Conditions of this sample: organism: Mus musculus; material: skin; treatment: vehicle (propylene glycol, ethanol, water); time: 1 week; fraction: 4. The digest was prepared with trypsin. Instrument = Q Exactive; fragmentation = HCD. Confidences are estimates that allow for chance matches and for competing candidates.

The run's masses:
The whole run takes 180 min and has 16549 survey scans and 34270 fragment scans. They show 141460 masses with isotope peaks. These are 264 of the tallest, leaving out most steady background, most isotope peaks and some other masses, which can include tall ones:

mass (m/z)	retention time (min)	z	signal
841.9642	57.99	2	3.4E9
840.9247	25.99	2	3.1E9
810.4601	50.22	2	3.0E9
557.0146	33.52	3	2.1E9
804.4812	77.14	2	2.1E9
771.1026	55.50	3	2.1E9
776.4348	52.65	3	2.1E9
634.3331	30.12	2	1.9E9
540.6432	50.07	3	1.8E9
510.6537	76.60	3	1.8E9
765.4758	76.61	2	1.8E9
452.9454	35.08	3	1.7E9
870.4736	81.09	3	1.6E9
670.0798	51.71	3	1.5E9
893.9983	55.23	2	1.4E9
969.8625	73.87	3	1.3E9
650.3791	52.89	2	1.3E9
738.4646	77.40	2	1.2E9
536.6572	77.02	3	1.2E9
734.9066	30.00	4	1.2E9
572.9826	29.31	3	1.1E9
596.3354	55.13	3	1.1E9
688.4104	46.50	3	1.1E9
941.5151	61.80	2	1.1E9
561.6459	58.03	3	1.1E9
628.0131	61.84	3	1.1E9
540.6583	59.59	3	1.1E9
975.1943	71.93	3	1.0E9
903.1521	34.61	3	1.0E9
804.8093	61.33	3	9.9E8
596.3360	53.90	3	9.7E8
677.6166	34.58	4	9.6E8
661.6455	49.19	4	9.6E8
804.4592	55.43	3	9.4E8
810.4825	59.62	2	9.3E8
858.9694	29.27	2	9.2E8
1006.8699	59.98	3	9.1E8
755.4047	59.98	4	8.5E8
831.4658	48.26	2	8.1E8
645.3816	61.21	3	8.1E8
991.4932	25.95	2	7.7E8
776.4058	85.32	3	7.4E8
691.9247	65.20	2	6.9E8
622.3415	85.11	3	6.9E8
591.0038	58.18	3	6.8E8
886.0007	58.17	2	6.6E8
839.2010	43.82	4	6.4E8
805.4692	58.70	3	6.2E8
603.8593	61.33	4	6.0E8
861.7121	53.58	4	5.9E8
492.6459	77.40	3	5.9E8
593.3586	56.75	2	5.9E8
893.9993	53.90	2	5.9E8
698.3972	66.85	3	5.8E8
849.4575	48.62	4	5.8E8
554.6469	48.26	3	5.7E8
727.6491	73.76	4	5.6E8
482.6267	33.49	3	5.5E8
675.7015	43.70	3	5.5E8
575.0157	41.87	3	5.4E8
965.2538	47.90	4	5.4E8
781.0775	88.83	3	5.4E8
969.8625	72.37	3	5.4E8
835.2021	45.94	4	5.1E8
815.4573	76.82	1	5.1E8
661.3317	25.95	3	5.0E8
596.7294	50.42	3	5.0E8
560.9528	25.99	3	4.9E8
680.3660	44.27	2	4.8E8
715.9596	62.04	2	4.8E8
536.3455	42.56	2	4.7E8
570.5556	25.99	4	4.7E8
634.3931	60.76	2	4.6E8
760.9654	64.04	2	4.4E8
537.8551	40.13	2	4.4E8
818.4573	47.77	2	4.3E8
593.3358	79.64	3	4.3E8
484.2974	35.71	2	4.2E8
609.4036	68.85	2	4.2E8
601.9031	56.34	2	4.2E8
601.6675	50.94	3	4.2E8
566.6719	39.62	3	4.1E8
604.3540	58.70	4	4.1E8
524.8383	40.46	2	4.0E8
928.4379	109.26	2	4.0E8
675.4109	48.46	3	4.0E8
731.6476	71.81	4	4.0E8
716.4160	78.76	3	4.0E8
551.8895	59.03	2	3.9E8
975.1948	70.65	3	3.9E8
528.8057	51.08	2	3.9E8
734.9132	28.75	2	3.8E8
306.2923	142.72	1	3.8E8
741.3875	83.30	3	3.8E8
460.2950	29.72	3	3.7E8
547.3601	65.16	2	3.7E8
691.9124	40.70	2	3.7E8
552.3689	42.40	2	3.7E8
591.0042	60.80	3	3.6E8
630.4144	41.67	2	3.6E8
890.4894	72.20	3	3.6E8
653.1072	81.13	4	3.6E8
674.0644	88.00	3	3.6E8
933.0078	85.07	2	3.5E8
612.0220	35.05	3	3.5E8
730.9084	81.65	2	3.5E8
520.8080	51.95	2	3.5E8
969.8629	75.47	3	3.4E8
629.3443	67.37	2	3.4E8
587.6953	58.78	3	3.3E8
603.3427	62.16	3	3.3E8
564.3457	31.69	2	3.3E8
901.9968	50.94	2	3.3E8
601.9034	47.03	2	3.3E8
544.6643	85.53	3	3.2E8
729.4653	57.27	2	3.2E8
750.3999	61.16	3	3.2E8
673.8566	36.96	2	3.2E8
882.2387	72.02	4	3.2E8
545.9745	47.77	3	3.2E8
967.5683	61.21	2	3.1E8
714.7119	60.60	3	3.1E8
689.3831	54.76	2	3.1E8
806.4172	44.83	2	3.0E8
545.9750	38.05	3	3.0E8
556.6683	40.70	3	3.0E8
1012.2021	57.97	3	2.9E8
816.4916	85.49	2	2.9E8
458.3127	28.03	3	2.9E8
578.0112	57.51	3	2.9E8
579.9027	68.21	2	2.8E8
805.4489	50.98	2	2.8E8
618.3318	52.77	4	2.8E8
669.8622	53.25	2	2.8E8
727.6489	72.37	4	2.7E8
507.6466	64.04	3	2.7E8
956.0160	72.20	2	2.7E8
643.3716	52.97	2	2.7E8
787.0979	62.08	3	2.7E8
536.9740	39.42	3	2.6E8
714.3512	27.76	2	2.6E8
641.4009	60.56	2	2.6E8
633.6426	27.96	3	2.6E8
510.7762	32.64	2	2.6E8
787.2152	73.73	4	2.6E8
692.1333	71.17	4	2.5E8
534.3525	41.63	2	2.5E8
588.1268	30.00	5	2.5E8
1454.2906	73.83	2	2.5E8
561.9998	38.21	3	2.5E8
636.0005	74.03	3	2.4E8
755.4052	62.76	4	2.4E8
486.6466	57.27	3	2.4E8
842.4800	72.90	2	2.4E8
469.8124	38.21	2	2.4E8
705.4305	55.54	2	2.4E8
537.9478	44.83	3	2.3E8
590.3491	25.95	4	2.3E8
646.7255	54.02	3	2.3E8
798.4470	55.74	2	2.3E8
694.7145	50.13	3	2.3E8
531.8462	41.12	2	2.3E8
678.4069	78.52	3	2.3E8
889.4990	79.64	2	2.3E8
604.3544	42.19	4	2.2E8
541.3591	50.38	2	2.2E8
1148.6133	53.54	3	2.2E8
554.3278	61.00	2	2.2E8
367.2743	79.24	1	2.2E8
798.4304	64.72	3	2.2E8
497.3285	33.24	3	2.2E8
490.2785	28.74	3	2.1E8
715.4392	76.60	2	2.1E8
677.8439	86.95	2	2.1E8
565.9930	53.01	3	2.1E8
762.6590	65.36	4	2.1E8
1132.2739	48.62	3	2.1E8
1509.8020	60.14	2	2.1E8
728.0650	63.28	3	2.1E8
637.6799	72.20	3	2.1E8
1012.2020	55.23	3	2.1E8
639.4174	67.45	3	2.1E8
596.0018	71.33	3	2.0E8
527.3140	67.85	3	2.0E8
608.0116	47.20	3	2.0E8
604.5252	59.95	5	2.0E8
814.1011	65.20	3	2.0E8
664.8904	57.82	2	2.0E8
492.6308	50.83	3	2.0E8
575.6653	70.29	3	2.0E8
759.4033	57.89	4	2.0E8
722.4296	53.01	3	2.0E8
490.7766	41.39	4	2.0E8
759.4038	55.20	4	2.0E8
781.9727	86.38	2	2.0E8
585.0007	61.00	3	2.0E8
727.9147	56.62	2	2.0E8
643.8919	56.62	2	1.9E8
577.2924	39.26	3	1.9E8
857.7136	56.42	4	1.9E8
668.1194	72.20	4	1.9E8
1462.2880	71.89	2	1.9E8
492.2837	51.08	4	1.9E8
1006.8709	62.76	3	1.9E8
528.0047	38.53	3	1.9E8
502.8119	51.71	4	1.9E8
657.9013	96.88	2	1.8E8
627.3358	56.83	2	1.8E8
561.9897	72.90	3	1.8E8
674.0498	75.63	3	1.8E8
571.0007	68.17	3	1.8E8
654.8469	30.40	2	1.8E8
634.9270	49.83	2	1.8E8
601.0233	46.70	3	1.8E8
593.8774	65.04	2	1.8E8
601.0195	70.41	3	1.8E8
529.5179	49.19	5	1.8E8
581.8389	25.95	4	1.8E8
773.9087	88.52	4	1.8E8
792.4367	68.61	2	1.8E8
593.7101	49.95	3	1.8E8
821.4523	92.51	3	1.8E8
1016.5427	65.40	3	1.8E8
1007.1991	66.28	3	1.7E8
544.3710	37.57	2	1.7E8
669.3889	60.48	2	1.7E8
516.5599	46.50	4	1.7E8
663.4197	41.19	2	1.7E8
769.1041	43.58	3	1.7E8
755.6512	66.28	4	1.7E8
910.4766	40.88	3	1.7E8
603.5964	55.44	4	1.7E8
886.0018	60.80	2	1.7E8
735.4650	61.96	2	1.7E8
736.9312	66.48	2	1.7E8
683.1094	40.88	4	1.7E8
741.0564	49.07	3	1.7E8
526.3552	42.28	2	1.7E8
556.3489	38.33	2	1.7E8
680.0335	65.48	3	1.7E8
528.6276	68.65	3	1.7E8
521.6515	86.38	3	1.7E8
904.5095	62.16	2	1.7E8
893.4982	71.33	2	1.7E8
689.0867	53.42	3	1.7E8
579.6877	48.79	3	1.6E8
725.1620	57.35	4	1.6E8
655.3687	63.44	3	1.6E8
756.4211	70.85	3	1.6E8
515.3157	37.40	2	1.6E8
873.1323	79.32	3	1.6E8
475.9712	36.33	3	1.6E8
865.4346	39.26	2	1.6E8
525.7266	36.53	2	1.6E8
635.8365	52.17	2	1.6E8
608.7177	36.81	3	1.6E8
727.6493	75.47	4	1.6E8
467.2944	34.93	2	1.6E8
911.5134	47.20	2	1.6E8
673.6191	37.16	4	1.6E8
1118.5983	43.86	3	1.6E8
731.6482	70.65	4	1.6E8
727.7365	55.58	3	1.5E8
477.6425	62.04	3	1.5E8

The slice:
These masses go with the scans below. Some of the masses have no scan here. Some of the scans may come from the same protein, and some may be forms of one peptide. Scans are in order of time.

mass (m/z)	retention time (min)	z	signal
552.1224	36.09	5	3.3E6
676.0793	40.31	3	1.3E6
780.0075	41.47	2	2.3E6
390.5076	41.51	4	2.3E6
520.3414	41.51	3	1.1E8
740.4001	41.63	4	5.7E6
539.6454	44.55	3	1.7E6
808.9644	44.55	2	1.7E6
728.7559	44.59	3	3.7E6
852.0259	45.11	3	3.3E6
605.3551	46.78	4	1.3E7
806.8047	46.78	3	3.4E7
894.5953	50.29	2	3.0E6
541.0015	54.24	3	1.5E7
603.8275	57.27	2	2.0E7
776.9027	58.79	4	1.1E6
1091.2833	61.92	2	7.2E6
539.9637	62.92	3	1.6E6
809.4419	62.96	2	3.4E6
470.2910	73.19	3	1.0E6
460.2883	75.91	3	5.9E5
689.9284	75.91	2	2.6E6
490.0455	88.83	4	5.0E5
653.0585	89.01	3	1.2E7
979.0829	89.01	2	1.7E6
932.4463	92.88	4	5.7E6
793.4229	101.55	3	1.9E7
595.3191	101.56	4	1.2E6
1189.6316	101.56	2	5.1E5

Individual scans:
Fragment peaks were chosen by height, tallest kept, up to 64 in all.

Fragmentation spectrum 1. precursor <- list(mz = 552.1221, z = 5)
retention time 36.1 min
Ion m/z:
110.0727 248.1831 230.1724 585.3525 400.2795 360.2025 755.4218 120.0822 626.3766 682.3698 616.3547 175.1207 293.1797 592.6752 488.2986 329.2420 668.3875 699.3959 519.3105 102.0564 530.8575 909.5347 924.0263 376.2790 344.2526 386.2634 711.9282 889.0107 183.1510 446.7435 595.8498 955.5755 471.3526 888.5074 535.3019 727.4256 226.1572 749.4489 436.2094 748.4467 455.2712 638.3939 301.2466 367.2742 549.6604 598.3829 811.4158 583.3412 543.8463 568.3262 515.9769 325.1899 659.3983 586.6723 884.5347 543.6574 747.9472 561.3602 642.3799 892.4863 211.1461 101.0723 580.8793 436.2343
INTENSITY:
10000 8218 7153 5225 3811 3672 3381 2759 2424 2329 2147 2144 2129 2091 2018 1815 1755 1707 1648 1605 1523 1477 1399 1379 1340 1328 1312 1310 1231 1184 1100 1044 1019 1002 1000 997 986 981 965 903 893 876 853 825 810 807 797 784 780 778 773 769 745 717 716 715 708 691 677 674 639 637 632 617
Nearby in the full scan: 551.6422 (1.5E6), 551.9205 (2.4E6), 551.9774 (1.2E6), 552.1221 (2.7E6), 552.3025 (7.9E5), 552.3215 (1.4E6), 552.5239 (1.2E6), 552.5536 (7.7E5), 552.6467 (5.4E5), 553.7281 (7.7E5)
Candidate sequences: unassigned

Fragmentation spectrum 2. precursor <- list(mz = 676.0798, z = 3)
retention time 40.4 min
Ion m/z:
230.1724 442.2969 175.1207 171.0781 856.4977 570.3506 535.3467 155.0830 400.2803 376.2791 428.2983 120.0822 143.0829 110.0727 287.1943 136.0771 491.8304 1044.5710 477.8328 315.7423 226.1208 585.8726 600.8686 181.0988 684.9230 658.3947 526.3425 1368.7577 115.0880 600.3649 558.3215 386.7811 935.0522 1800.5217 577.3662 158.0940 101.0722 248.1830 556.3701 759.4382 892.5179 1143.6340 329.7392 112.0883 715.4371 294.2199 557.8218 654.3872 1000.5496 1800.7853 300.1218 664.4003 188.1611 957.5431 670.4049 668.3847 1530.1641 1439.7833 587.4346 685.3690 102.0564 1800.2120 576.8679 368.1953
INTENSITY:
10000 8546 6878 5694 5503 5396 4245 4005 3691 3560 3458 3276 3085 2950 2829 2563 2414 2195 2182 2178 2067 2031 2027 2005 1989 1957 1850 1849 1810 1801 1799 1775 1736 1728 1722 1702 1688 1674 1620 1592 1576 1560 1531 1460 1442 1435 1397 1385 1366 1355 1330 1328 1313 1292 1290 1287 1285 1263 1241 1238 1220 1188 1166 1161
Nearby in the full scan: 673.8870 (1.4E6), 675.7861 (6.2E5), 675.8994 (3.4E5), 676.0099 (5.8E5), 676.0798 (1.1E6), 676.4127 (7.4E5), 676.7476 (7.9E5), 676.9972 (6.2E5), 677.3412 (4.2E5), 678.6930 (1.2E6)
Candidate sequences: {"(+229.16)-K(+229.16)APQVSTPTLVEAAR": 0.99}
Source protein: Albumin (Alb, P07724, Mus musculus)
What each peak is: 230.1724: whole tag, 442.2969: b4 2+, 175.1207: y1, 856.4977: y8, 535.3467: b6 2+, 491.8304: b5 2+, 1044.5710: y10, 585.8726: b7 2+, 684.9230: b9 2+, 658.3947: y6, 526.3425: b6-H2O 2+, 1368.7577: y13, 158.0940: y1-NH3, 101.0722: imm. Q, 759.4382: y7, 1143.6340: y11, 329.7392: b2 2+, 112.0883: imm. R-NH3, 294.2199: b1 2+, 957.5431: y9, 670.4049: prec-NH3 3+, 1439.7833: y14, 587.4346: b1, 102.0564: imm. E, 576.8679: b7-H2O 2+

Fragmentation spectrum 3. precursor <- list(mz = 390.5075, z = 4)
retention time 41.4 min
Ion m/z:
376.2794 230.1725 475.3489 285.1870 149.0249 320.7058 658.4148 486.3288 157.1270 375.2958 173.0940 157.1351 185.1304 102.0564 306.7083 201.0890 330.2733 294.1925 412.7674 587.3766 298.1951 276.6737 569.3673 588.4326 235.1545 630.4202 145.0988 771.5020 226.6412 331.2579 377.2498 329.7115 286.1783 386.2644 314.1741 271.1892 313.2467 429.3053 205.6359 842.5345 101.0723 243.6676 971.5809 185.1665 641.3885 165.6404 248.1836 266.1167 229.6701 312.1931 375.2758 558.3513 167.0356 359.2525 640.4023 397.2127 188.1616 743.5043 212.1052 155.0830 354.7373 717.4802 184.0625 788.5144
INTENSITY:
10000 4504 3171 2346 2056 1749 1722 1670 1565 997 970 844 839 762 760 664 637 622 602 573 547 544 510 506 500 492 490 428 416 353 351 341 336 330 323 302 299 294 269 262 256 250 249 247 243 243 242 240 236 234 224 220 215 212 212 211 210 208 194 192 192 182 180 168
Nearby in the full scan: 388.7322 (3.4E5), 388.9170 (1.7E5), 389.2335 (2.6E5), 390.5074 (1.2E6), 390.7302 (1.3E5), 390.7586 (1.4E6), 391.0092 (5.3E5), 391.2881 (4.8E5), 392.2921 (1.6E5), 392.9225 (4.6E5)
Candidate sequences: {"K(+229.16)QTALAELVK(+229.16)": 0.85, "(+229.16)-KQTALAELVK(+229.16)": 0.15}
Localization is not certain.
Source protein: Albumin (Alb, P07724, Mus musculus)
What each peak is (top candidate): 376.2794: y1, 230.1725: whole tag, 475.3489: y2, 285.1870: b3-H2O 2+, 320.7058: b4-H2O 2+, 658.4148: b4, 486.3288: b2, 173.0940: int. TA, 157.1351: int. AL-CO, 185.1304: int. AL, 102.0564: imm. E, 201.0890: int. AE, 330.2733: a1, 294.1925: b3 2+, 412.7674: b6-H2O 2+, 587.3766: b3, 569.3673: b3-H2O, 588.4326: y3, 235.1545: b2-NH3 2+, 630.4202: a4, 145.0988: int. TA-CO, 771.5020: b5, 377.2498: b5-H2O 2+, 329.7115: b4 2+, 286.1783: int. TAL, 314.1741: int. LAE, 842.5345: b6, 101.0723: imm. Q, 243.6676: b2 2+, 971.5809: b7, 641.3885: b4-NH3, 359.2525: y1-NH3, 640.4023: b4-H2O, 743.5043: a5, 155.0830: int. TA-H2O, 717.4802: y4, 788.5144: y5

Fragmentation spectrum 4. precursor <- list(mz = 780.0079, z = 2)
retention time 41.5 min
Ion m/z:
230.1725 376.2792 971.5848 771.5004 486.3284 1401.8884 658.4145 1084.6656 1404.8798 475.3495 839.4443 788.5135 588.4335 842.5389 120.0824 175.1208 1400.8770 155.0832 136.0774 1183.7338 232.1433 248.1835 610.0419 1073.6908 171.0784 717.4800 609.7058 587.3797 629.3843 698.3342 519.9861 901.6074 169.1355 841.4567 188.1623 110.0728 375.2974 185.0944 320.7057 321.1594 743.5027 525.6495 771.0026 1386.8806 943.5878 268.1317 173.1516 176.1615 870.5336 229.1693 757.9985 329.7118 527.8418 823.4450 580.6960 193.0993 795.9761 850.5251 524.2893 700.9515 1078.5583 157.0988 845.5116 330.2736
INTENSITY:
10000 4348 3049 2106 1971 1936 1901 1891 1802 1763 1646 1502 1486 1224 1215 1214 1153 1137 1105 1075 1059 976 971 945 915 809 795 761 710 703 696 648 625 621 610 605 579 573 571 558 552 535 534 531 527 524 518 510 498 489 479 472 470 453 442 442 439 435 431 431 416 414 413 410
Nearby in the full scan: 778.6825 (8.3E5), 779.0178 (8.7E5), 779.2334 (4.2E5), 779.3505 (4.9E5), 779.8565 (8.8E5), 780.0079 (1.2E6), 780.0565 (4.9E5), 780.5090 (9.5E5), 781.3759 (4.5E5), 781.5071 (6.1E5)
Same neutral mass as scan 3, in a different charge state and at about the same time. Recurring here: scan 3's b5, b6, b7, y1, y2, y3, y4 and y5.
Candidate sequences: {"K(+229.16)QTALAELVK(+229.16)": 0.95}
Source protein: Albumin (Alb, P07724, Mus musculus)
What each peak is: 230.1725: whole tag, 376.2792: y1, 971.5848: b7, 771.5004: b5, 486.3284: b2, 658.4145: b4, 1084.6656: b8, 475.3495: y2, 788.5135: y5, 588.4335: y3, 842.5389: b6, 1183.7338: b9, 1073.6908: y8, 717.4800: y4, 587.3797: b3, 901.6074: y6, 743.5027: a5, 771.0026: prec-H2O 2+, 943.5878: a7, 330.2736: a1

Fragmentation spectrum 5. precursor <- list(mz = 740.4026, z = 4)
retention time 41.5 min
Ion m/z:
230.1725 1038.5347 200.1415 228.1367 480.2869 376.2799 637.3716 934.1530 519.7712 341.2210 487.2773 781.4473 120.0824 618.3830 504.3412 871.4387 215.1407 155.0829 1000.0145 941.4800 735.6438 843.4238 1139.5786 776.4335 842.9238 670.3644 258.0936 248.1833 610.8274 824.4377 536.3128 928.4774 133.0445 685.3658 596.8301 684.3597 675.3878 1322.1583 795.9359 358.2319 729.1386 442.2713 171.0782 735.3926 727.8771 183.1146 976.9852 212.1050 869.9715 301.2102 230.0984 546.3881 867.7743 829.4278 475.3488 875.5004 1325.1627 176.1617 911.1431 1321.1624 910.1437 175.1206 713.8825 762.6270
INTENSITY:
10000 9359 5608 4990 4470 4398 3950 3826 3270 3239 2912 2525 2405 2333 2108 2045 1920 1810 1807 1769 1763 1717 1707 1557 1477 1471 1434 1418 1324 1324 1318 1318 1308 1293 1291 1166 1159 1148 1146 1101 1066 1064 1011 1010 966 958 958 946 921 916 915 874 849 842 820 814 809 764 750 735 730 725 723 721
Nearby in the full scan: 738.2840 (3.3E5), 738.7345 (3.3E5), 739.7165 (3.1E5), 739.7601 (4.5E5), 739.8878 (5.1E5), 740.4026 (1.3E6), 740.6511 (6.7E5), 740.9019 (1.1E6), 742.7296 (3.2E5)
Candidate sequences: {"(+229.16)-AADK(+229.16)DTC(+57.02)FSTEGPNLVTRC(+57.02)K(+229.16) via the M+1 peak": 0.99}
Source protein: Albumin (Alb, P07724, Mus musculus)
What each peak is: 230.1725: whole tag, 480.2869: b5 2+, 376.2799: y1, 637.3716: y9 2+, 487.2773: b3, 120.0824: imm. F, 871.4387: b12 2+, 1000.0145: y15 2+, 735.6438: prec-H2O 4+, 843.4238: b11 2+ iso1, 776.4335: y4-NH3, 842.9238: b11 2+, 610.8274: b7 2+, 824.4377: y17 3+, 536.3128: y2, 133.0445: imm. C(cam), 684.3597: b8 2+, 675.3878: y3-NH3, 795.9359: y12 2+, 727.8771: b9 2+, 976.9852: b14 2+, 301.2102: b1, 875.5004: y5-NH3

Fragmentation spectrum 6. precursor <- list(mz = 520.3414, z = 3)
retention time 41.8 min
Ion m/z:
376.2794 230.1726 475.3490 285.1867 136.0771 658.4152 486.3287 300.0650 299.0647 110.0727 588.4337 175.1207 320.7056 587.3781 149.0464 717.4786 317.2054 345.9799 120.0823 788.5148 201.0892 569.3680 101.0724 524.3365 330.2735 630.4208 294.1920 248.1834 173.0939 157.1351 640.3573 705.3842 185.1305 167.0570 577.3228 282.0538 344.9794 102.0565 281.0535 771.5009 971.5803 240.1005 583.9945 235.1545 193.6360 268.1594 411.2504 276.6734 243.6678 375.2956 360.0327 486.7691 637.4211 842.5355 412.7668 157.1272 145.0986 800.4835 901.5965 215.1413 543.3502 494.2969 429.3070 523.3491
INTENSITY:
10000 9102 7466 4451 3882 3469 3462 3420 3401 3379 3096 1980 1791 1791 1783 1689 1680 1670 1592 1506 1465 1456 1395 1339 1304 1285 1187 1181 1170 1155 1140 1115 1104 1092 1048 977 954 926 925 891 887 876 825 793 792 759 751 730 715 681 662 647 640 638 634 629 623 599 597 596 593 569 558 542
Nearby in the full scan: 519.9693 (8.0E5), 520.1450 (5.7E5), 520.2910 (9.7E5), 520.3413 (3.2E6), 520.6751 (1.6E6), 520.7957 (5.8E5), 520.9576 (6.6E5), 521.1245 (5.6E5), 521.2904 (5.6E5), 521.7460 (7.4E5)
The same neutral mass as scan 4, at another charge and at about the same time. The peaks in common include scan 4's b6, b7, y1, y2, y3, y4, y5 and y6.
Candidate sequences: {"K(+229.16)QTALAELVK(+229.16)": 0.95}
Source protein: Albumin (Alb, P07724, Mus musculus)
What each peak is: 376.2794: y1, 230.1726: whole tag, 475.3490: y2, 285.1867: b3-H2O 2+, 658.4152: b4, 486.3287: b2, 588.4337: y3, 320.7056: b4-H2O 2+, 587.3781: b3, 717.4786: y4, 788.5148: y5, 201.0892: int. AE, 569.3680: b3-H2O, 101.0724: imm. Q, 330.2735: a1, 630.4208: a4, 294.1920: b3 2+, 173.0939: int. TA, 157.1351: int. AL-CO, 185.1305: int. AL, 102.0565: imm. E, 771.5009: b5, 971.5803: b7, 235.1545: b2-NH3 2+, 243.6678: b2 2+, 842.5355: b6, 412.7668: b6-H2O 2+, 145.0986: int. TA-CO, 901.5965: y6

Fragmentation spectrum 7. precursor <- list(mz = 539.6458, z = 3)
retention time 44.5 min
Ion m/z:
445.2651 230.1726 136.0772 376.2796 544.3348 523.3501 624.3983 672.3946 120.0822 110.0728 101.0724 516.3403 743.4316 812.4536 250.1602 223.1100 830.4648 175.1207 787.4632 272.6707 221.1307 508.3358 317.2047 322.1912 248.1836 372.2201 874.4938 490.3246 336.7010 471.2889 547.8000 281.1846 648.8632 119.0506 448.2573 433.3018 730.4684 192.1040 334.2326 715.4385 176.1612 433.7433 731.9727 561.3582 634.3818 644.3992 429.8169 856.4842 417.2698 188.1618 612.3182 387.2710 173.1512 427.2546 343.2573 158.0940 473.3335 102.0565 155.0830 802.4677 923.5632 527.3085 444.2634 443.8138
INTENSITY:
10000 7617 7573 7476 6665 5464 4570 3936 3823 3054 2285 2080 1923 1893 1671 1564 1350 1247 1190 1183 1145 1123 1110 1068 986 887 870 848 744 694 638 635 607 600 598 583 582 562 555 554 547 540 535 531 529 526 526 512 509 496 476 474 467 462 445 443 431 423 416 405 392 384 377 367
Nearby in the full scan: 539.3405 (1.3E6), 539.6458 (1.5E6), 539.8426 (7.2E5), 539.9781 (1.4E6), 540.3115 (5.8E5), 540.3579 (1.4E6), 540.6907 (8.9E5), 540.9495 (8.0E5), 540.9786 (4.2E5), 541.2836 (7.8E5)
Candidate sequences: {"(+229.16)-SQVQASYTFK(+229.16)": 0.99}
Source protein: Low affinity immunoglobulin gamma Fc region receptor II (Fcgr2, P08101, Mus musculus) (or a close relative)
What each peak is: 445.2651: b2, 230.1726: whole tag, 136.0772: imm. Y, 376.2796: y1, 544.3348: b3, 523.3501: y2, 624.3983: y3, 672.3946: b4, 120.0822: imm. F, 101.0724: imm. Q, 516.3403: a3, 743.4316: b5, 812.4536: b6-H2O, 830.4648: b6, 787.4632: y4, 317.2047: b1, 874.4938: y5, 715.4385: a5, 644.3992: a4, 856.4842: y5-H2O, 417.2698: a2, 427.2546: b2-H2O, 802.4677: a6, 527.3085: b3-NH3

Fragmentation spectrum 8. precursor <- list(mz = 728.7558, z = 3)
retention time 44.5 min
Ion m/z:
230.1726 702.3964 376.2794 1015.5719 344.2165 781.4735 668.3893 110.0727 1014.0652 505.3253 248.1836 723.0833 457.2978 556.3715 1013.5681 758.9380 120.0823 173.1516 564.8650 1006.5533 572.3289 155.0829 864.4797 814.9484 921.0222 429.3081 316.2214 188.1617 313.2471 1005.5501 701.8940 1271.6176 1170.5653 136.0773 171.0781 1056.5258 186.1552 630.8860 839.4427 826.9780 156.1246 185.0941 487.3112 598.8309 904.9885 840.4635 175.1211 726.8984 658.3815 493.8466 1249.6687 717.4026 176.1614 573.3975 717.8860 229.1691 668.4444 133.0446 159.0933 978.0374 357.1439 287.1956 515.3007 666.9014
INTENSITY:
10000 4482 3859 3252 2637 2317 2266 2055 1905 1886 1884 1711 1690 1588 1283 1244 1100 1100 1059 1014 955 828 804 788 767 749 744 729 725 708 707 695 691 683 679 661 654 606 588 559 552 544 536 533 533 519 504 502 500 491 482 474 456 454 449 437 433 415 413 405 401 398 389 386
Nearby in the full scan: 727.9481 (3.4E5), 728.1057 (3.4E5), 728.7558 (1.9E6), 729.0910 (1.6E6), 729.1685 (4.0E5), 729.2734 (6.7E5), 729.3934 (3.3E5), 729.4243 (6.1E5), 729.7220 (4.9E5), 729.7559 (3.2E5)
Candidate sequences: {"(+229.16)-NLVK(+229.16)TNC(+57.02)DLYEK(+229.16)": 0.99}
Source protein: Albumin (Alb, P07724, Mus musculus)
What each peak is: 230.1726: whole tag, 702.3964: b8 2+, 376.2794: y1, 344.2165: b1, 781.4735: y4, 668.3893: y3, 505.3253: y2, 723.0833: prec-NH3 3+, 457.2978: b2, 556.3715: b3, 758.9380: b9 2+, 564.8650: b6 2+, 864.4797: y10 2+, 814.9484: y9 2+, 921.0222: y11 2+, 429.3081: a2, 316.2214: a1, 1271.6176: y8, 1170.5653: y7, 136.0773: imm. Y, 1056.5258: y6, 487.3112: y2-H2O, 904.9885: b11 2+, 840.4635: b10 2+, 133.0446: imm. C(cam)

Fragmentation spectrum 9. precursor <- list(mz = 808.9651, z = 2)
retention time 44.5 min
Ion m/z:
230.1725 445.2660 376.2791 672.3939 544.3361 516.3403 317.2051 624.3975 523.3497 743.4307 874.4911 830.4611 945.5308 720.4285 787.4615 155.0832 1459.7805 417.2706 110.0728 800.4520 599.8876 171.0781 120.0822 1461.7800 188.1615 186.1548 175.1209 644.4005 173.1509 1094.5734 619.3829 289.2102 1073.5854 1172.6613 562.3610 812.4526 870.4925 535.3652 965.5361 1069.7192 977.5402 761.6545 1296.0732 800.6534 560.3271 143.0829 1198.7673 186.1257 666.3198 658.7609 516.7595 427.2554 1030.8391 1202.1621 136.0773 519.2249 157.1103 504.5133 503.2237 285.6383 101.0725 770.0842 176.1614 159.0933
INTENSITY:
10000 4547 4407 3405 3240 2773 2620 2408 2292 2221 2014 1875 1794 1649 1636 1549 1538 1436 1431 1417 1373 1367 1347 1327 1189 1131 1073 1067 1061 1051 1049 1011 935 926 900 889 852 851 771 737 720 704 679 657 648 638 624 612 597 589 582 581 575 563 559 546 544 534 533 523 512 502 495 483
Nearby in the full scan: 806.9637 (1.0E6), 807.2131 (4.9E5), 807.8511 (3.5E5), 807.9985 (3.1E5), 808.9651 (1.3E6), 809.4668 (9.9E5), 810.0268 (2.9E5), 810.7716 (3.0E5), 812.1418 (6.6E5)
The same neutral mass as scan 7, at another charge and at about the same time. Recurring here: scan 7's b4, b5, b6, y1, y2, y3, y4 and y5.
Candidate sequences: {"(+229.16)-SQVQASYTFK(+229.16)": 0.99}
Source protein: Low affinity immunoglobulin gamma Fc region receptor II (Fcgr2, P08101, Mus musculus) (or a close relative)
What each peak is: 230.1725: whole tag, 445.2660: b2, 376.2791: y1, 672.3939: b4, 544.3361: b3, 516.3403: a3, 317.2051: b1, 624.3975: y3, 523.3497: y2, 743.4307: b5, 874.4911: y5, 830.4611: b6, 945.5308: y6, 787.4615: y4, 417.2706: a2, 800.4520: prec-NH3 2+, 120.0822: imm. F, 644.4005: a4, 1094.5734: b8, 289.2102: a1, 1073.5854: y7, 1172.6613: y8, 812.4526: b6-H2O, 427.2554: b2-H2O, 136.0773: imm. Y, 101.0725: imm. Q

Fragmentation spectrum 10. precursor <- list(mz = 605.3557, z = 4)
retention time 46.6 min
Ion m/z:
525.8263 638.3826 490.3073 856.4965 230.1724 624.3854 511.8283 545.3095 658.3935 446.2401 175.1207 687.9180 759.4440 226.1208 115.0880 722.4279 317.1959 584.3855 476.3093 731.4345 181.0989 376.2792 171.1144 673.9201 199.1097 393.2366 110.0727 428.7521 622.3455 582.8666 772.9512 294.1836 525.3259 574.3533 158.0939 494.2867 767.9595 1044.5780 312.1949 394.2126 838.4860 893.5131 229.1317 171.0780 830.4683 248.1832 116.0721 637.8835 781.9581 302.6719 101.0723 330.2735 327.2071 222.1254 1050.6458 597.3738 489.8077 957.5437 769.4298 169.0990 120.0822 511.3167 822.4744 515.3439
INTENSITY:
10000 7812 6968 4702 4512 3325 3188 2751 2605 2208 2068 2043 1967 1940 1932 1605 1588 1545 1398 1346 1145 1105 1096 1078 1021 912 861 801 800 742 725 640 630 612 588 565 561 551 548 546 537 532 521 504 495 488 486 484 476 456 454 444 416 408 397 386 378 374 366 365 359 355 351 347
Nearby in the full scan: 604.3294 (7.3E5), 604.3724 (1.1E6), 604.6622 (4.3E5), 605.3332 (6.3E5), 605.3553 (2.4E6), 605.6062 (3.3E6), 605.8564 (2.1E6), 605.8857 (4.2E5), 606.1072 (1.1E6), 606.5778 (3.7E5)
Against scan 2, this peptide measures about 392.18 Da heavier. Shared peaks include scan 2's y1, y6, y7, y8, y9 and y10. Moved by the same mass, divided by the ion's charge: scan 2's b1 2+ to 490.3073 (b4 2+ here), b2 2+ to 525.8263 (b5 2+ here), b4 2+ to 638.3826 (b7 2+ here), b5 2+ to 687.9180 (b8 2+ here), b6 2+ to 731.4345 (b9 2+ here).
Candidate sequences: {"(+229.16)-YTQK(+229.16)APQVSTPTLVEAAR": 0.99}
Source protein: Albumin (Alb, P07724, Mus musculus)
What each peak is: 525.8263: b5 2+, 638.3826: b7 2+, 490.3073: b4 2+, 856.4965: y8, 230.1724: whole tag, 545.3095: y5, 658.3935: y6, 446.2401: y4, 175.1207: y1, 687.9180: b8 2+, 759.4440: y7, 226.1208: int. PQ, 722.4279: b9-H2O 2+, 317.1959: y3, 731.4345: b9 2+, 181.0989: int. TP-H2O, 171.1144: int. TP-CO, 199.1097: int. TP, 393.2366: b1, 428.7521: y8 2+, 622.3455: b3, 772.9512: b10-H2O 2+, 294.1836: int. PTL-H2O, 574.3533: b6 2+, 158.0939: y1-NH3, 494.2867: b2, 1044.5780: y10, 312.1949: int. PTL, 838.4860: y8-H2O, 229.1317: y2-NH3, 781.9581: b10 2+, 101.0723: imm. Q, 1050.6458: b5, 957.5437: y9, 169.0990: int. AP

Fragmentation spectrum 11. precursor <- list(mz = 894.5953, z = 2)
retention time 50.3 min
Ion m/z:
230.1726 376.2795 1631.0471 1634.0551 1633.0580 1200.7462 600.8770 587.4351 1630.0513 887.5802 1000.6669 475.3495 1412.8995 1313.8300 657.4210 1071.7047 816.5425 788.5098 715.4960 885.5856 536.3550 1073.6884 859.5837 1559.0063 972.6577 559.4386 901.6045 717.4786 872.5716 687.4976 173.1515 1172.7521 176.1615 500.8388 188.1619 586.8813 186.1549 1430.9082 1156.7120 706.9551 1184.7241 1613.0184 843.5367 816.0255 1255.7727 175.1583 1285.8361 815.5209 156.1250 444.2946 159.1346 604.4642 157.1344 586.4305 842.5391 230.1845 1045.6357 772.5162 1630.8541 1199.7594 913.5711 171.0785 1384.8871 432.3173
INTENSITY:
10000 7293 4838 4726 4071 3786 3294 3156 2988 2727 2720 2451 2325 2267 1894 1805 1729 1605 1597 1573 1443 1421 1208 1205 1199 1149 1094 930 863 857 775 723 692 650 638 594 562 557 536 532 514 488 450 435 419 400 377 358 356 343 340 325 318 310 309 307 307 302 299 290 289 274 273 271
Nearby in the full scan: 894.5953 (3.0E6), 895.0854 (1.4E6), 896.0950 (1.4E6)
Against scan 6, this peptide measures about 229.17 Da heavier. The peaks in common include scan 6's y1, y2, y4, y5 and y6. Moved by the same mass: that scan's b2 to 715.4960, b3 to 816.5425, b4 to 887.5802, b5 to 1000.6669, b6 to 1071.7047.
Candidate sequences: {"(+229.16)-K(+229.16)QTALAELVK(+229.16)": 0.99}
Source protein: Albumin (Alb, P07724, Mus musculus)
What each peak is: 230.1726: whole tag, 376.2795: y1, 1200.7462: b7, 600.8770: b7 2+, 587.4351: b1, 887.5802: b4, 1000.6669: b5, 475.3495: y2, 1412.8995: b9, 1313.8300: b8, 657.4210: b8 2+, 1071.7047: b6, 816.5425: b3, 788.5098: y5, 715.4960: b2, 885.5856: prec-H2O 2+, 536.3550: b6 2+, 1073.6884: y8, 859.5837: a4, 559.4386: a1, 901.6045: y6, 717.4786: y4, 687.4976: a2, 1172.7521: a7, 500.8388: b5 2+, 706.9551: b9 2+, 1184.7241: y9-NH3, 1285.8361: a8

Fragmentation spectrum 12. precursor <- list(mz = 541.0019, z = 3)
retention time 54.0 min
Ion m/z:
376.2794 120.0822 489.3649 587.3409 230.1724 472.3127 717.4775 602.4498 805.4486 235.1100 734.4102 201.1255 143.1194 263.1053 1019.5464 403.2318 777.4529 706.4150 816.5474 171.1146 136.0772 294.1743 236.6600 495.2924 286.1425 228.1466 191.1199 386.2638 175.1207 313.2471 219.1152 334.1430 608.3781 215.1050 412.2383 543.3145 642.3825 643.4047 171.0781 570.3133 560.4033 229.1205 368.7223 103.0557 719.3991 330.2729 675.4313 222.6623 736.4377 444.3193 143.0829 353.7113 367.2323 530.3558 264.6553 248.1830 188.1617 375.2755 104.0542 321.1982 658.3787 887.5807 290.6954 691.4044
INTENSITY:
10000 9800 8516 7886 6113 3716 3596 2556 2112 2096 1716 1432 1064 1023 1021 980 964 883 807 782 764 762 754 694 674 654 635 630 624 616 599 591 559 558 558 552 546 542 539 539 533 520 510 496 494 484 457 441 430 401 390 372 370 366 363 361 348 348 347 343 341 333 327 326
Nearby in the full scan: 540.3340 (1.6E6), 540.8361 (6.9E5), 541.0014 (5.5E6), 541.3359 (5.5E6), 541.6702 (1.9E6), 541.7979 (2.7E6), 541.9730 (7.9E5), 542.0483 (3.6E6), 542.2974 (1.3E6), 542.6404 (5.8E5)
Candidate sequences: {"NK(+229.16)DFAVDIIK(+229.16)": 0.99}
Source protein: Inorganic pyrophosphatase (Ppa1, Q9D819, Mus musculus)
What each peak is: 376.2794: y1, 120.0822: imm. F, 489.3649: y2, 587.3409: b3, 230.1724: whole tag, 472.3127: b2, 717.4775: y4, 602.4498: y3, 805.4486: b5, 235.1100: int. DF-CO, 734.4102: b4, 201.1255: int. DI-CO, 143.1194: int. AV-CO, 263.1053: int. DF, 1019.5464: b7, 403.2318: b5 2+, 777.4529: a5, 706.4150: a4, 816.5474: y5, 171.1146: int. AV, 294.1743: b3 2+, 236.6600: b2 2+, 286.1425: int. AVD, 228.1466: b2-NH3 2+, 191.1199: int. FA-CO, 219.1152: int. FA, 334.1430: int. DFA, 215.1050: int. VD, 570.3133: b3-NH3, 229.1205: int. DI, 444.3193: a2, 887.5807: y6, 691.4044: int. K(+229.16)DFA

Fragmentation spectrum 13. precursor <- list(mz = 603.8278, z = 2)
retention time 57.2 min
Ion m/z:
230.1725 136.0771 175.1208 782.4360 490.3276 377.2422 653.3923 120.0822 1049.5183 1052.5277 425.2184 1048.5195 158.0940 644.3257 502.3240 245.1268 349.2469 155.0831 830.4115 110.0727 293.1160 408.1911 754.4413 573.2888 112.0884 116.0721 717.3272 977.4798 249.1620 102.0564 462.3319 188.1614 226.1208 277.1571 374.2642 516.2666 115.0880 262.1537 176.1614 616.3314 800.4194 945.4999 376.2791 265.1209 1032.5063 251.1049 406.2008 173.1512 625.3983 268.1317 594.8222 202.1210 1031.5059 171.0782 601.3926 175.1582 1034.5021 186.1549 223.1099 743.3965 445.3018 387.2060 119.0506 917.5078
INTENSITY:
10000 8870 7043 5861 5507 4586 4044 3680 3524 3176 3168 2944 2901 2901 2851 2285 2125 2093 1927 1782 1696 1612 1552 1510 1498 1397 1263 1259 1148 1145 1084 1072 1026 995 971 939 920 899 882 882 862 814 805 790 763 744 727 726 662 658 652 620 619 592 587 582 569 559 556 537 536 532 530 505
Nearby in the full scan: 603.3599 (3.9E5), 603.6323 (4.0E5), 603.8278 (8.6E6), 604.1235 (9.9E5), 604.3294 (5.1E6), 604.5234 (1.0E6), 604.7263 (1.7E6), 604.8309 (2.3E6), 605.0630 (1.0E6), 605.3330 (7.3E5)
Candidate sequences: {"(+229.16)-FLYEYSR": 0.98}
Source protein: Albumin (Alb, P07724, Mus musculus) (or a close relative)
What each peak is: 230.1725: whole tag, 136.0771: imm. Y, 175.1208: y1, 782.4360: b4, 490.3276: b2, 377.2422: b1, 653.3923: b3, 120.0822: imm. F, 425.2184: y3, 158.0940: y1-NH3, 245.1268: y2-NH3, 349.2469: a1, 830.4115: y6, 293.1160: int. YE, 408.1911: y3-NH3, 754.4413: a4, 112.0884: imm. R-NH3, 717.3272: y5, 249.1620: int. LY-CO, 102.0564: imm. E, 462.3319: a2, 277.1571: int. LY, 262.1537: y2, 945.4999: b5, 265.1209: int. YE-CO, 251.1049: int. YS, 406.2008: int. LYE, 625.3983: a3, 594.8222: prec-H2O 2+, 223.1099: int. YS-CO, 917.5078: a5

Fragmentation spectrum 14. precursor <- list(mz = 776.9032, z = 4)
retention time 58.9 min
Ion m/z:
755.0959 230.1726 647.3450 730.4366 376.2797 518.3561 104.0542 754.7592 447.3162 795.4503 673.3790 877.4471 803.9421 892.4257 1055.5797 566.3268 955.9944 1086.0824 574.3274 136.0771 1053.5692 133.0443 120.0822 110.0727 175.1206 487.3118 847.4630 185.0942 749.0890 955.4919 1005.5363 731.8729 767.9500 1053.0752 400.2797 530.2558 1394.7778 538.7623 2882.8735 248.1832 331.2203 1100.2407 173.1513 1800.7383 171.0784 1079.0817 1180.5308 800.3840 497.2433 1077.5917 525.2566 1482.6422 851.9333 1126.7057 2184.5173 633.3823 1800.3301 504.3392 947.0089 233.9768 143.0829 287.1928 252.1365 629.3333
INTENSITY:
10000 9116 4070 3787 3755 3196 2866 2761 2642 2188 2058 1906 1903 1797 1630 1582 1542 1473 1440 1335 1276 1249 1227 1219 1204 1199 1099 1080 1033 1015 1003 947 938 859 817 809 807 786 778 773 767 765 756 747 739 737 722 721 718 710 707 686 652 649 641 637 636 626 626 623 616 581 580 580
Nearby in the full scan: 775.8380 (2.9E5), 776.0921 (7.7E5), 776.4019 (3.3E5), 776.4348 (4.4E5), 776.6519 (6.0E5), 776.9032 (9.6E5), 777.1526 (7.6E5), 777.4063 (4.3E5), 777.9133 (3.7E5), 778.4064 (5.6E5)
Candidate sequences: {"(+229.16)-GISC(+57.02)MNTTVSESPFK(+229.16)C(+57.02)DPDAAK(+229.16) via the M+2 peak": 0.99}
Source protein: Inorganic pyrophosphatase (Ppa1, Q9D819, Mus musculus)
What each peak is: 230.1726: whole tag, 647.3450: b4, 730.4366: y5, 376.2797: y1, 518.3561: y3, 104.0542: imm. M, 447.3162: y2, 877.4471: int. PFK(+229.16)C(+57.02)D, 803.9421: y10 2+, 892.4257: b6, 955.9944: y13 2+ iso1, 133.0443: imm. C(cam), 120.0822: imm. F, 487.3118: b3, 847.4630: y11 2+, 955.4919: y13 2+, 400.2797: b2, 633.3823: y4, 287.1928: b1, 629.3333: b4-H2O

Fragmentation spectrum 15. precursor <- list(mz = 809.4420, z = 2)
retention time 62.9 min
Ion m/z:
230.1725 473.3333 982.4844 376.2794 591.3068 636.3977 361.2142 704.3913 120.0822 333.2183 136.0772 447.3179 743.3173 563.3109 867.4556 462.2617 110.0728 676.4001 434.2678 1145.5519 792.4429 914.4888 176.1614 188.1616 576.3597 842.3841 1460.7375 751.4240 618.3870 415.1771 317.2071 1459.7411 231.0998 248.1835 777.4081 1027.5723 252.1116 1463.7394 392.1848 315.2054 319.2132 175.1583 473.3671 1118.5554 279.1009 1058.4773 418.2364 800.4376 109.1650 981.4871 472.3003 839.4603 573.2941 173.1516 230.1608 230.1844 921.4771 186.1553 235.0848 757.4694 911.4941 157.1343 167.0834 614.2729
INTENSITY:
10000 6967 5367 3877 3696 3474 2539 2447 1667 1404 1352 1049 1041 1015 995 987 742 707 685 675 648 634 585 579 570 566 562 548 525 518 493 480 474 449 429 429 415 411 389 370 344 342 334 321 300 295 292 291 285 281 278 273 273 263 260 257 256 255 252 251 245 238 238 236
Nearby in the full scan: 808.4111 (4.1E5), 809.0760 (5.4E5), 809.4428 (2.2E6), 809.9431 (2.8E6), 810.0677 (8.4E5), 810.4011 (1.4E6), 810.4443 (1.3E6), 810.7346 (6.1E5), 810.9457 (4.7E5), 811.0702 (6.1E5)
Candidate sequences: {"(+229.16)-MTELYDYPK(+229.16)": 0.99}
Source protein: Prolyl endopeptidase (Prep, Q9QUR6, Mus musculus)
What each peak is: 230.1725: whole tag, 473.3333: y2, 982.4844: b6, 376.2794: y1, 591.3068: b3, 636.3977: y3, 361.2142: b1, 704.3913: b4, 333.2183: a1, 136.0772: imm. Y, 563.3109: a3, 867.4556: b5, 462.2617: b2, 676.4001: a4, 434.2678: a2, 1145.5519: b7, 914.4888: y5, 751.4240: y4, 618.3870: y3-H2O, 231.0998: int. TE, 1027.5723: y6, 392.1848: int. LYD, 279.1009: int. YD, 800.4376: prec-H2O 2+, 839.4603: a5, 573.2941: b3-H2O

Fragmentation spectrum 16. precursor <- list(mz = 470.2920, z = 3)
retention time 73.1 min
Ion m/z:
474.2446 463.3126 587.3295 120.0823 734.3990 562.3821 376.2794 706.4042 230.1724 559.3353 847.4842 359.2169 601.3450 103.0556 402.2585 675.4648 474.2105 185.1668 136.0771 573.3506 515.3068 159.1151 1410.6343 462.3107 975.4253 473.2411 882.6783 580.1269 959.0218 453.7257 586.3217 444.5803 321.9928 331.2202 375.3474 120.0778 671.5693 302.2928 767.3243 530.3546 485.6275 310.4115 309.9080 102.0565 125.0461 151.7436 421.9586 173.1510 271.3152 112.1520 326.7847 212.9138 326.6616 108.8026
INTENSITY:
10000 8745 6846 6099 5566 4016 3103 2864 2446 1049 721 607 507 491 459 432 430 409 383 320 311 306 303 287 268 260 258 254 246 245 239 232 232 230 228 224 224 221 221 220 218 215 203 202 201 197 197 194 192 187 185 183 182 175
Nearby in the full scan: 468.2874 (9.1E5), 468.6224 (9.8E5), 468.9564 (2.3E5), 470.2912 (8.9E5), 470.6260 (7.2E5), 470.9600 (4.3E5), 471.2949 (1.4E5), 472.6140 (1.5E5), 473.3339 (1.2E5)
Candidate sequences: {"(+229.16)-EDLFIVSK(+229.16)": 0.99}
Source protein: aldose reductase (Akr1b10, Q8BIV6, Mus musculus) (or a close relative)
What each peak is: 474.2446: b2, 463.3126: y2, 587.3295: b3, 120.0823: imm. F, 734.3990: b4, 562.3821: y3, 376.2794: y1, 706.4042: a4, 230.1724: whole tag, 559.3353: a3, 847.4842: b5, 359.2169: b1, 675.4648: y4, 331.2202: a1, 102.0565: imm. E

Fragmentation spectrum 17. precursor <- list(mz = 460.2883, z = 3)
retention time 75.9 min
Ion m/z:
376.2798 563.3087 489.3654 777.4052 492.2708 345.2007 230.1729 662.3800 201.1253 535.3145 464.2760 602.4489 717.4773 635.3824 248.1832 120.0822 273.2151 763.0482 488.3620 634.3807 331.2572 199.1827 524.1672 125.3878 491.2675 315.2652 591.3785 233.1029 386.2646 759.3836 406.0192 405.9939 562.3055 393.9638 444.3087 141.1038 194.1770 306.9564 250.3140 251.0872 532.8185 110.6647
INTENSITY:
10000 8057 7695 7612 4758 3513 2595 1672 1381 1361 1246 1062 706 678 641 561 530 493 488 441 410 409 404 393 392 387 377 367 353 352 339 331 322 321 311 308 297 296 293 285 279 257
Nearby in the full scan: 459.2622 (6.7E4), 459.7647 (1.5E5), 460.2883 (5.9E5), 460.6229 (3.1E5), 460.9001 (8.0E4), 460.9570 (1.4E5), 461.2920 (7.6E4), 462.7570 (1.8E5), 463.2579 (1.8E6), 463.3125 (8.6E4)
Compared with scan 12, the neutral mass is about 242.14 Da lighter. Shared peaks include scan 12's y1, y2, y3 and y4. Shifted by that mass: scan 12's b3 to 345.2007 (b1 here), b4 to 492.2708 (b2 here), b5 to 563.3087 (b3 here), b7 to 777.4052 (b5 here).
Candidate sequences: {"(+229.16)-DFAVDIIK(+229.16)": 0.99}
Source protein: Inorganic pyrophosphatase (Ppa1, Q9D819, Mus musculus)
What each peak is: 376.2798: y1, 563.3087: b3, 489.3654: y2, 777.4052: b5, 492.2708: b2, 345.2007: b1, 230.1729: whole tag, 662.3800: b4, 535.3145: a3, 464.2760: a2, 602.4489: y3, 717.4773: y4, 120.0822: imm. F, 634.3807: a4

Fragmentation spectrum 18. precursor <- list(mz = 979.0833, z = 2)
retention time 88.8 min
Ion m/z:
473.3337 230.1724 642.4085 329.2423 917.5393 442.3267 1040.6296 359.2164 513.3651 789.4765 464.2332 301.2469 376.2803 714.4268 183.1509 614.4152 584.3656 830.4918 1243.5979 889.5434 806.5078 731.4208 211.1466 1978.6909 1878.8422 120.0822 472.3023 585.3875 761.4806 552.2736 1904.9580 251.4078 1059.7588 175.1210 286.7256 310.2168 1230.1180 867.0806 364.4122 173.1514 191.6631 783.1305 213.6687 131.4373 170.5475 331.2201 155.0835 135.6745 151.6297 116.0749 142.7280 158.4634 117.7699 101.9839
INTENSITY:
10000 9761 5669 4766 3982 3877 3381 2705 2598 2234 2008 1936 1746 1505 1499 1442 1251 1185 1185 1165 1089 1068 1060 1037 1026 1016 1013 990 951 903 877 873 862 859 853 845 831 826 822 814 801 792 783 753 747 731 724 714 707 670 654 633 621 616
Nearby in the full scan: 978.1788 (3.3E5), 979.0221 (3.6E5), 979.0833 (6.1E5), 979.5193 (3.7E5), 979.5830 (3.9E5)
Candidate sequences: {"(+229.16)-VLAEFQPLVEEPK(+229.16)": 0.99}
Source protein: Albumin (Alb, P07724, Mus musculus)
What each peak is: 473.3337: y2, 230.1724: whole tag, 642.4085: b4, 329.2423: b1, 917.5393: b6, 442.3267: b2, 1040.6296: y7, 513.3651: b3, 789.4765: b5, 301.2469: a1, 376.2803: y1, 183.1509: int. PL-CO, 614.4152: a4, 584.3656: y3-H2O, 830.4918: y5, 889.5434: a6, 731.4208: y4, 211.1466: int. PL, 120.0822: imm. F, 761.4806: a5, 310.2168: int. PLV

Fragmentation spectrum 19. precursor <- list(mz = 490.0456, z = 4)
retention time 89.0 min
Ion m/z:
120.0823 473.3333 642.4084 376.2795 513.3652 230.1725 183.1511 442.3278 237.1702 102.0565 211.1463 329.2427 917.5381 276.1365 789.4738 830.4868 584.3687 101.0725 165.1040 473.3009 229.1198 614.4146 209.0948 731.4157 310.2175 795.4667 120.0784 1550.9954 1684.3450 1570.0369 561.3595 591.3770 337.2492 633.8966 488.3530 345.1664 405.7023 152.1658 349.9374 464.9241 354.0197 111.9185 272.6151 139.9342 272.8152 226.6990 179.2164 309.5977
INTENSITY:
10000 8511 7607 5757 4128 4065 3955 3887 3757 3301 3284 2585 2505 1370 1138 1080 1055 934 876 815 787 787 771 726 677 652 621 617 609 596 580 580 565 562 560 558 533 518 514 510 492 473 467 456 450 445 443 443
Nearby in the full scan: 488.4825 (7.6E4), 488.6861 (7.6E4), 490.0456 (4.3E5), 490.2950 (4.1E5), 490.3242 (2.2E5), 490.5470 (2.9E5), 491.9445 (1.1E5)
Same neutral mass as scan 18, in a different charge state and at about the same time. Shared peaks include that scan's b3, b4, b5, b6, y1, y2, y4 and y5.
Candidate sequences: {"(+229.16)-VLAEFQPLVEEPK(+229.16)": 0.99}
Source protein: Albumin (Alb, P07724, Mus musculus)
What each peak is: 120.0823: imm. F, 473.3333: y2, 642.4084: b4, 376.2795: y1, 513.3652: b3, 230.1725: whole tag, 183.1511: int. PL-CO, 442.3278: b2, 237.1702: y2 2+, 102.0565: imm. E, 211.1463: int. PL, 329.2427: b1, 917.5381: b6, 276.1365: int. FQ, 789.4738: b5, 830.4868: y5, 584.3687: y3-H2O, 101.0725: imm. Q, 229.1198: int. VE, 614.4146: a4, 731.4157: y4, 310.2175: int. PLV

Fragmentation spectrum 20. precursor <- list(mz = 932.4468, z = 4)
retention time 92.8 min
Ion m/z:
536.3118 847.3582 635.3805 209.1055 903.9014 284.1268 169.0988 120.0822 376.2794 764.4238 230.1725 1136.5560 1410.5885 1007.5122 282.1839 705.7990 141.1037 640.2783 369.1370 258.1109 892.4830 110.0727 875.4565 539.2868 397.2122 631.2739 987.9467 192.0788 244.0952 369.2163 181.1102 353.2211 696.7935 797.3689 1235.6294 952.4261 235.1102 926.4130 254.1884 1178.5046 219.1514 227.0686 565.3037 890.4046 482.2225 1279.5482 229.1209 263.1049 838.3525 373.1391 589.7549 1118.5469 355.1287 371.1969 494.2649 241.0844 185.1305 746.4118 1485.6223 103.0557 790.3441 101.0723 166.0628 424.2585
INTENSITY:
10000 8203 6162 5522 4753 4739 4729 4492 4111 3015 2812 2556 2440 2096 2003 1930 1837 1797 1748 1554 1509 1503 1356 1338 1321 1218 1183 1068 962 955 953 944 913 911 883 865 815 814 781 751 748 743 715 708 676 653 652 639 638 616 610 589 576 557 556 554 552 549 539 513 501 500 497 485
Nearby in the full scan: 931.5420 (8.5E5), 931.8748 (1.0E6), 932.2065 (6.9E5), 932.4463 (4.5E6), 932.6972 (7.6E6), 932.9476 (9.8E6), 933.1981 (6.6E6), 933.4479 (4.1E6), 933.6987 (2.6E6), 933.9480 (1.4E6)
Candidate sequences: {"AHC(+57.02)LSEVEHDTMPADLPAIAADFVEDQEVC(+57.02)K(+229.16)": 0.99}
Source protein: Albumin (Alb, P07724, Mus musculus)
What each peak is: 536.3118: y2, 847.3582: b15 2+, 635.3805: y3, 209.1055: b2, 903.9014: b16 2+, 284.1268: int. PAD, 169.0988: int. PA, 120.0822: imm. F, 376.2794: y1, 764.4238: y4, 230.1725: whole tag, 1136.5560: y7, 1410.5885: b12, 1007.5122: y6, 282.1839: int. LPA, 705.7990: b12 2+, 141.1037: int. PA-CO, 640.2783: b11 2+, 369.1370: b3, 258.1109: int. QE, 892.4830: y5, 110.0727: imm. H, 875.4565: y5-NH3, 539.2868: int. PAIAAD, 397.2122: int. PADL, 631.2739: b11-H2O 2+, 987.9467: b18 2+, 244.0952: int. DQ, 181.1102: a2, 353.2211: int. PAIA, 696.7935: b12-H2O 2+, 797.3689: b7, 1235.6294: y8, 952.4261: b17 2+, 235.1102: int. DF-CO, 926.4130: b8, 1178.5046: b10, 565.3037: int. PADLPA, 482.2225: b4, 1279.5482: b11, 229.1209: int. EV, 263.1049: int. DF, 838.3525: b15-H2O 2+, 373.1391: int. EDQ, 589.7549: b10 2+, 1118.5469: y7-H2O, 355.1287: int. EDQ-H2O, 371.1969: int. IAAD, 494.2649: int. PADLP, 185.1305: int. AI, 746.4118: y4-H2O, 101.0723: imm. Q, 424.2585: int. PAIAA

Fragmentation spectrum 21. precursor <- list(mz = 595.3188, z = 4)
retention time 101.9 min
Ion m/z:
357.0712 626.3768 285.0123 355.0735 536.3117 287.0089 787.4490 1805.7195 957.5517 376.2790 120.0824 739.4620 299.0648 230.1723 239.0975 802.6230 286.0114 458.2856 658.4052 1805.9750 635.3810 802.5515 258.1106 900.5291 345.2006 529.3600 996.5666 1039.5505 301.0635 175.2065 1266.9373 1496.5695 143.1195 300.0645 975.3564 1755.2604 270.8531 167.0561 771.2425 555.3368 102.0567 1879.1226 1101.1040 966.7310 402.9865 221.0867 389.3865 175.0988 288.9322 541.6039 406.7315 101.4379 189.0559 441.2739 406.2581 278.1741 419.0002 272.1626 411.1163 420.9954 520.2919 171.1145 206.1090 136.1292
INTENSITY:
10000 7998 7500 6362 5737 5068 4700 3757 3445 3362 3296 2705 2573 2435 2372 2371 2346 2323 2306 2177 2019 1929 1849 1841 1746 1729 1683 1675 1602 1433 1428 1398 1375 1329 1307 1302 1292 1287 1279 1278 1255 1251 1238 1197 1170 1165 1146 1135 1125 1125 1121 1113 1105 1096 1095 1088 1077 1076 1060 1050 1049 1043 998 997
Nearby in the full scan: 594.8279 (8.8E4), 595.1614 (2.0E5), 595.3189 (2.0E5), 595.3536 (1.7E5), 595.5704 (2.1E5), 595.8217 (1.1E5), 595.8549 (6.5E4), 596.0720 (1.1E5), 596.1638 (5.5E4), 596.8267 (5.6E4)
Relative to scan 20, the neutral mass is about 1348.51 Da lighter. Shared peaks include that scan's y1, y2 and y3.
Candidate sequences: {"(+229.16)-DLPAIAADFVEDQEVC(+57.02)K(+229.16)": 0.99}
Source protein: Albumin (Alb, P07724, Mus musculus)
What each peak is: 626.3768: b4, 536.3117: y2, 376.2790: y1, 120.0824: imm. F, 739.4620: b5, 230.1723: whole tag, 458.2856: b2, 635.3810: y3, 258.1106: int. AAD, 345.2006: b1, 996.5666: b8, 555.3368: b3, 102.0567: imm. E

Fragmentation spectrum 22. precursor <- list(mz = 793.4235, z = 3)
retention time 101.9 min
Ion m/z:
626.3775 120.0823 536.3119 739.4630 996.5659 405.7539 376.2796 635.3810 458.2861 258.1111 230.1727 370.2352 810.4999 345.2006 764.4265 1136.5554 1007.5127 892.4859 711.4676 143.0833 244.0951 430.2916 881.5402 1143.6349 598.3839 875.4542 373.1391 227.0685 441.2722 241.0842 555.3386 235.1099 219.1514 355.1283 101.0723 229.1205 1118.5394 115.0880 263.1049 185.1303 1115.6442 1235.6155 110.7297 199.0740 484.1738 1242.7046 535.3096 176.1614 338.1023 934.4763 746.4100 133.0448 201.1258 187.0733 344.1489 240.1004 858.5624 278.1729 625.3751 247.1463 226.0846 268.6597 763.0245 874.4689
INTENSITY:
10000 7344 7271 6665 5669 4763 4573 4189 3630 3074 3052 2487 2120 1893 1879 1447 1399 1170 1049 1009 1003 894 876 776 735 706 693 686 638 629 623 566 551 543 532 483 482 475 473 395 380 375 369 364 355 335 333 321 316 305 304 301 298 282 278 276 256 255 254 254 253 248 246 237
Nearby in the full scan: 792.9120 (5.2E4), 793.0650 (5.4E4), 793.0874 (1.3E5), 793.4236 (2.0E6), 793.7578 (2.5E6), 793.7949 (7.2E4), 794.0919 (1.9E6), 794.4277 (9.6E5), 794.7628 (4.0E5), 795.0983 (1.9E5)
Same neutral mass as scan 21, in a different charge state and at about the same time. Recurring here: that scan's b2, b3, b4, b5, b8, y1, y2 and y3.
Candidate sequences: {"(+229.16)-DLPAIAADFVEDQEVC(+57.02)K(+229.16)": 0.99}
Source protein: Albumin (Alb, P07724, Mus musculus)
What each peak is: 626.3775: b4, 120.0823: imm. F, 536.3119: y2, 739.4630: b5, 996.5659: b8, 376.2796: y1, 635.3810: y3, 458.2861: b2, 258.1111: int. QE, 230.1727: whole tag, 810.4999: b6, 345.2006: b1, 764.4265: y4, 1136.5554: y7, 1007.5127: y6, 892.4859: y5, 711.4676: a5, 143.0833: int. AA, 244.0951: int. DQ, 430.2916: a2, 881.5402: b7, 1143.6349: b9, 598.3839: a4, 875.4542: y5-NH3, 373.1391: int. EDQ, 555.3386: b3, 235.1099: int. DF-CO, 219.1514: int. FV-CO, 355.1283: int. EDQ-H2O, 101.0723: imm. Q, 229.1205: int. VE, 1118.5394: y7-H2O, 115.0880: int. AA-CO, 263.1049: int. DF, 185.1303: int. AI, 1115.6442: a9, 1235.6155: y8, 1242.7046: b10, 746.4100: y4-H2O, 133.0448: imm. C(cam), 201.1258: int. VE-CO, 187.0733: int. AD, 344.1489: int. VED, 240.1004: int. QE-H2O, 247.1463: int. FV, 268.6597: y2 2+, 874.4689: y5-H2O

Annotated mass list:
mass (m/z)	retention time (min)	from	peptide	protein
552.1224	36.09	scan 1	unknown	-
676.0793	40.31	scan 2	(+229.16)-K(+229.16)APQVSTPTLVEAAR	Alb
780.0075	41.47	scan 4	K(+229.16)QTALAELVK(+229.16)	Alb
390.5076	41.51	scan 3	K(+229.16)QTALAELVK(+229.16) (site uncertain)	Alb
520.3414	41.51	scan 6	K(+229.16)QTALAELVK(+229.16)	Alb
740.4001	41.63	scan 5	(+229.16)-AADK(+229.16)DTC(+57.02)FSTEGPNLVTRC(+57.02)K(+229.16) via the M+1 peak	Alb
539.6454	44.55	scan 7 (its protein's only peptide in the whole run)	(+229.16)-SQVQASYTFK(+229.16)	Fcgr2 (or a close relative) (rests on one peptide)
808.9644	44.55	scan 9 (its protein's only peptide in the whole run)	(+229.16)-SQVQASYTFK(+229.16)	Fcgr2 (or a close relative) (rests on one peptide)
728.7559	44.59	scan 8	(+229.16)-NLVK(+229.16)TNC(+57.02)DLYEK(+229.16)	Alb
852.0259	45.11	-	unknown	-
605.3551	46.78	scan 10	(+229.16)-YTQK(+229.16)APQVSTPTLVEAAR	Alb
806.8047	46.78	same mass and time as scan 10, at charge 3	(+229.16)-YTQK(+229.16)APQVSTPTLVEAAR	Alb
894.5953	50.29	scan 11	(+229.16)-K(+229.16)QTALAELVK(+229.16)	Alb
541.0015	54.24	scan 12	NK(+229.16)DFAVDIIK(+229.16)	Ppa1
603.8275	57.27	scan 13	(+229.16)-FLYEYSR	Alb (or a close relative)
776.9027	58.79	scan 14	(+229.16)-GISC(+57.02)MNTTVSESPFK(+229.16)C(+57.02)DPDAAK(+229.16) via the M+2 peak	Ppa1
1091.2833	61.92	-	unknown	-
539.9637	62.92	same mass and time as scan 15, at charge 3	(+229.16)-MTELYDYPK(+229.16)	Prep
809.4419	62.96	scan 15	(+229.16)-MTELYDYPK(+229.16)	Prep
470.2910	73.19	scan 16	(+229.16)-EDLFIVSK(+229.16)	Akr1b10 (or a close relative)
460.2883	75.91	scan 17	(+229.16)-DFAVDIIK(+229.16)	Ppa1
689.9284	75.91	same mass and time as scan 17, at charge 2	(+229.16)-DFAVDIIK(+229.16)	Ppa1
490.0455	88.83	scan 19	(+229.16)-VLAEFQPLVEEPK(+229.16)	Alb
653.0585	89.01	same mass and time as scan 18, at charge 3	(+229.16)-VLAEFQPLVEEPK(+229.16)	Alb
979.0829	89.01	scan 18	(+229.16)-VLAEFQPLVEEPK(+229.16)	Alb
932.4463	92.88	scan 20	AHC(+57.02)LSEVEHDTMPADLPAIAADFVEDQEVC(+57.02)K(+229.16)	Alb
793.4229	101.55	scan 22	(+229.16)-DLPAIAADFVEDQEVC(+57.02)K(+229.16)	Alb
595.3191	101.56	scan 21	(+229.16)-DLPAIAADFVEDQEVC(+57.02)K(+229.16)	Alb
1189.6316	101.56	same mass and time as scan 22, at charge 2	(+229.16)-DLPAIAADFVEDQEVC(+57.02)K(+229.16)	Alb

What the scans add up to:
- Scans 2, 3, 4, 5, 6, 8, 10, 11, 13, 18, 19, 20, 21 and 22: 9 peptides of Albumin (Alb, P07724, Mus musculus). These scans cover residues 311-341, 354-360, 397-421, 435-452, 549-558 and 585-604 of its 608 residues. 1 of the peptides could also come from a close relative.
- Scans 12, 14 and 17: 3 peptides of Inorganic pyrophosphatase (Ppa1, Q9D819, Mus musculus). These scans cover residues 212-221 and 239-260 of its 289 residues.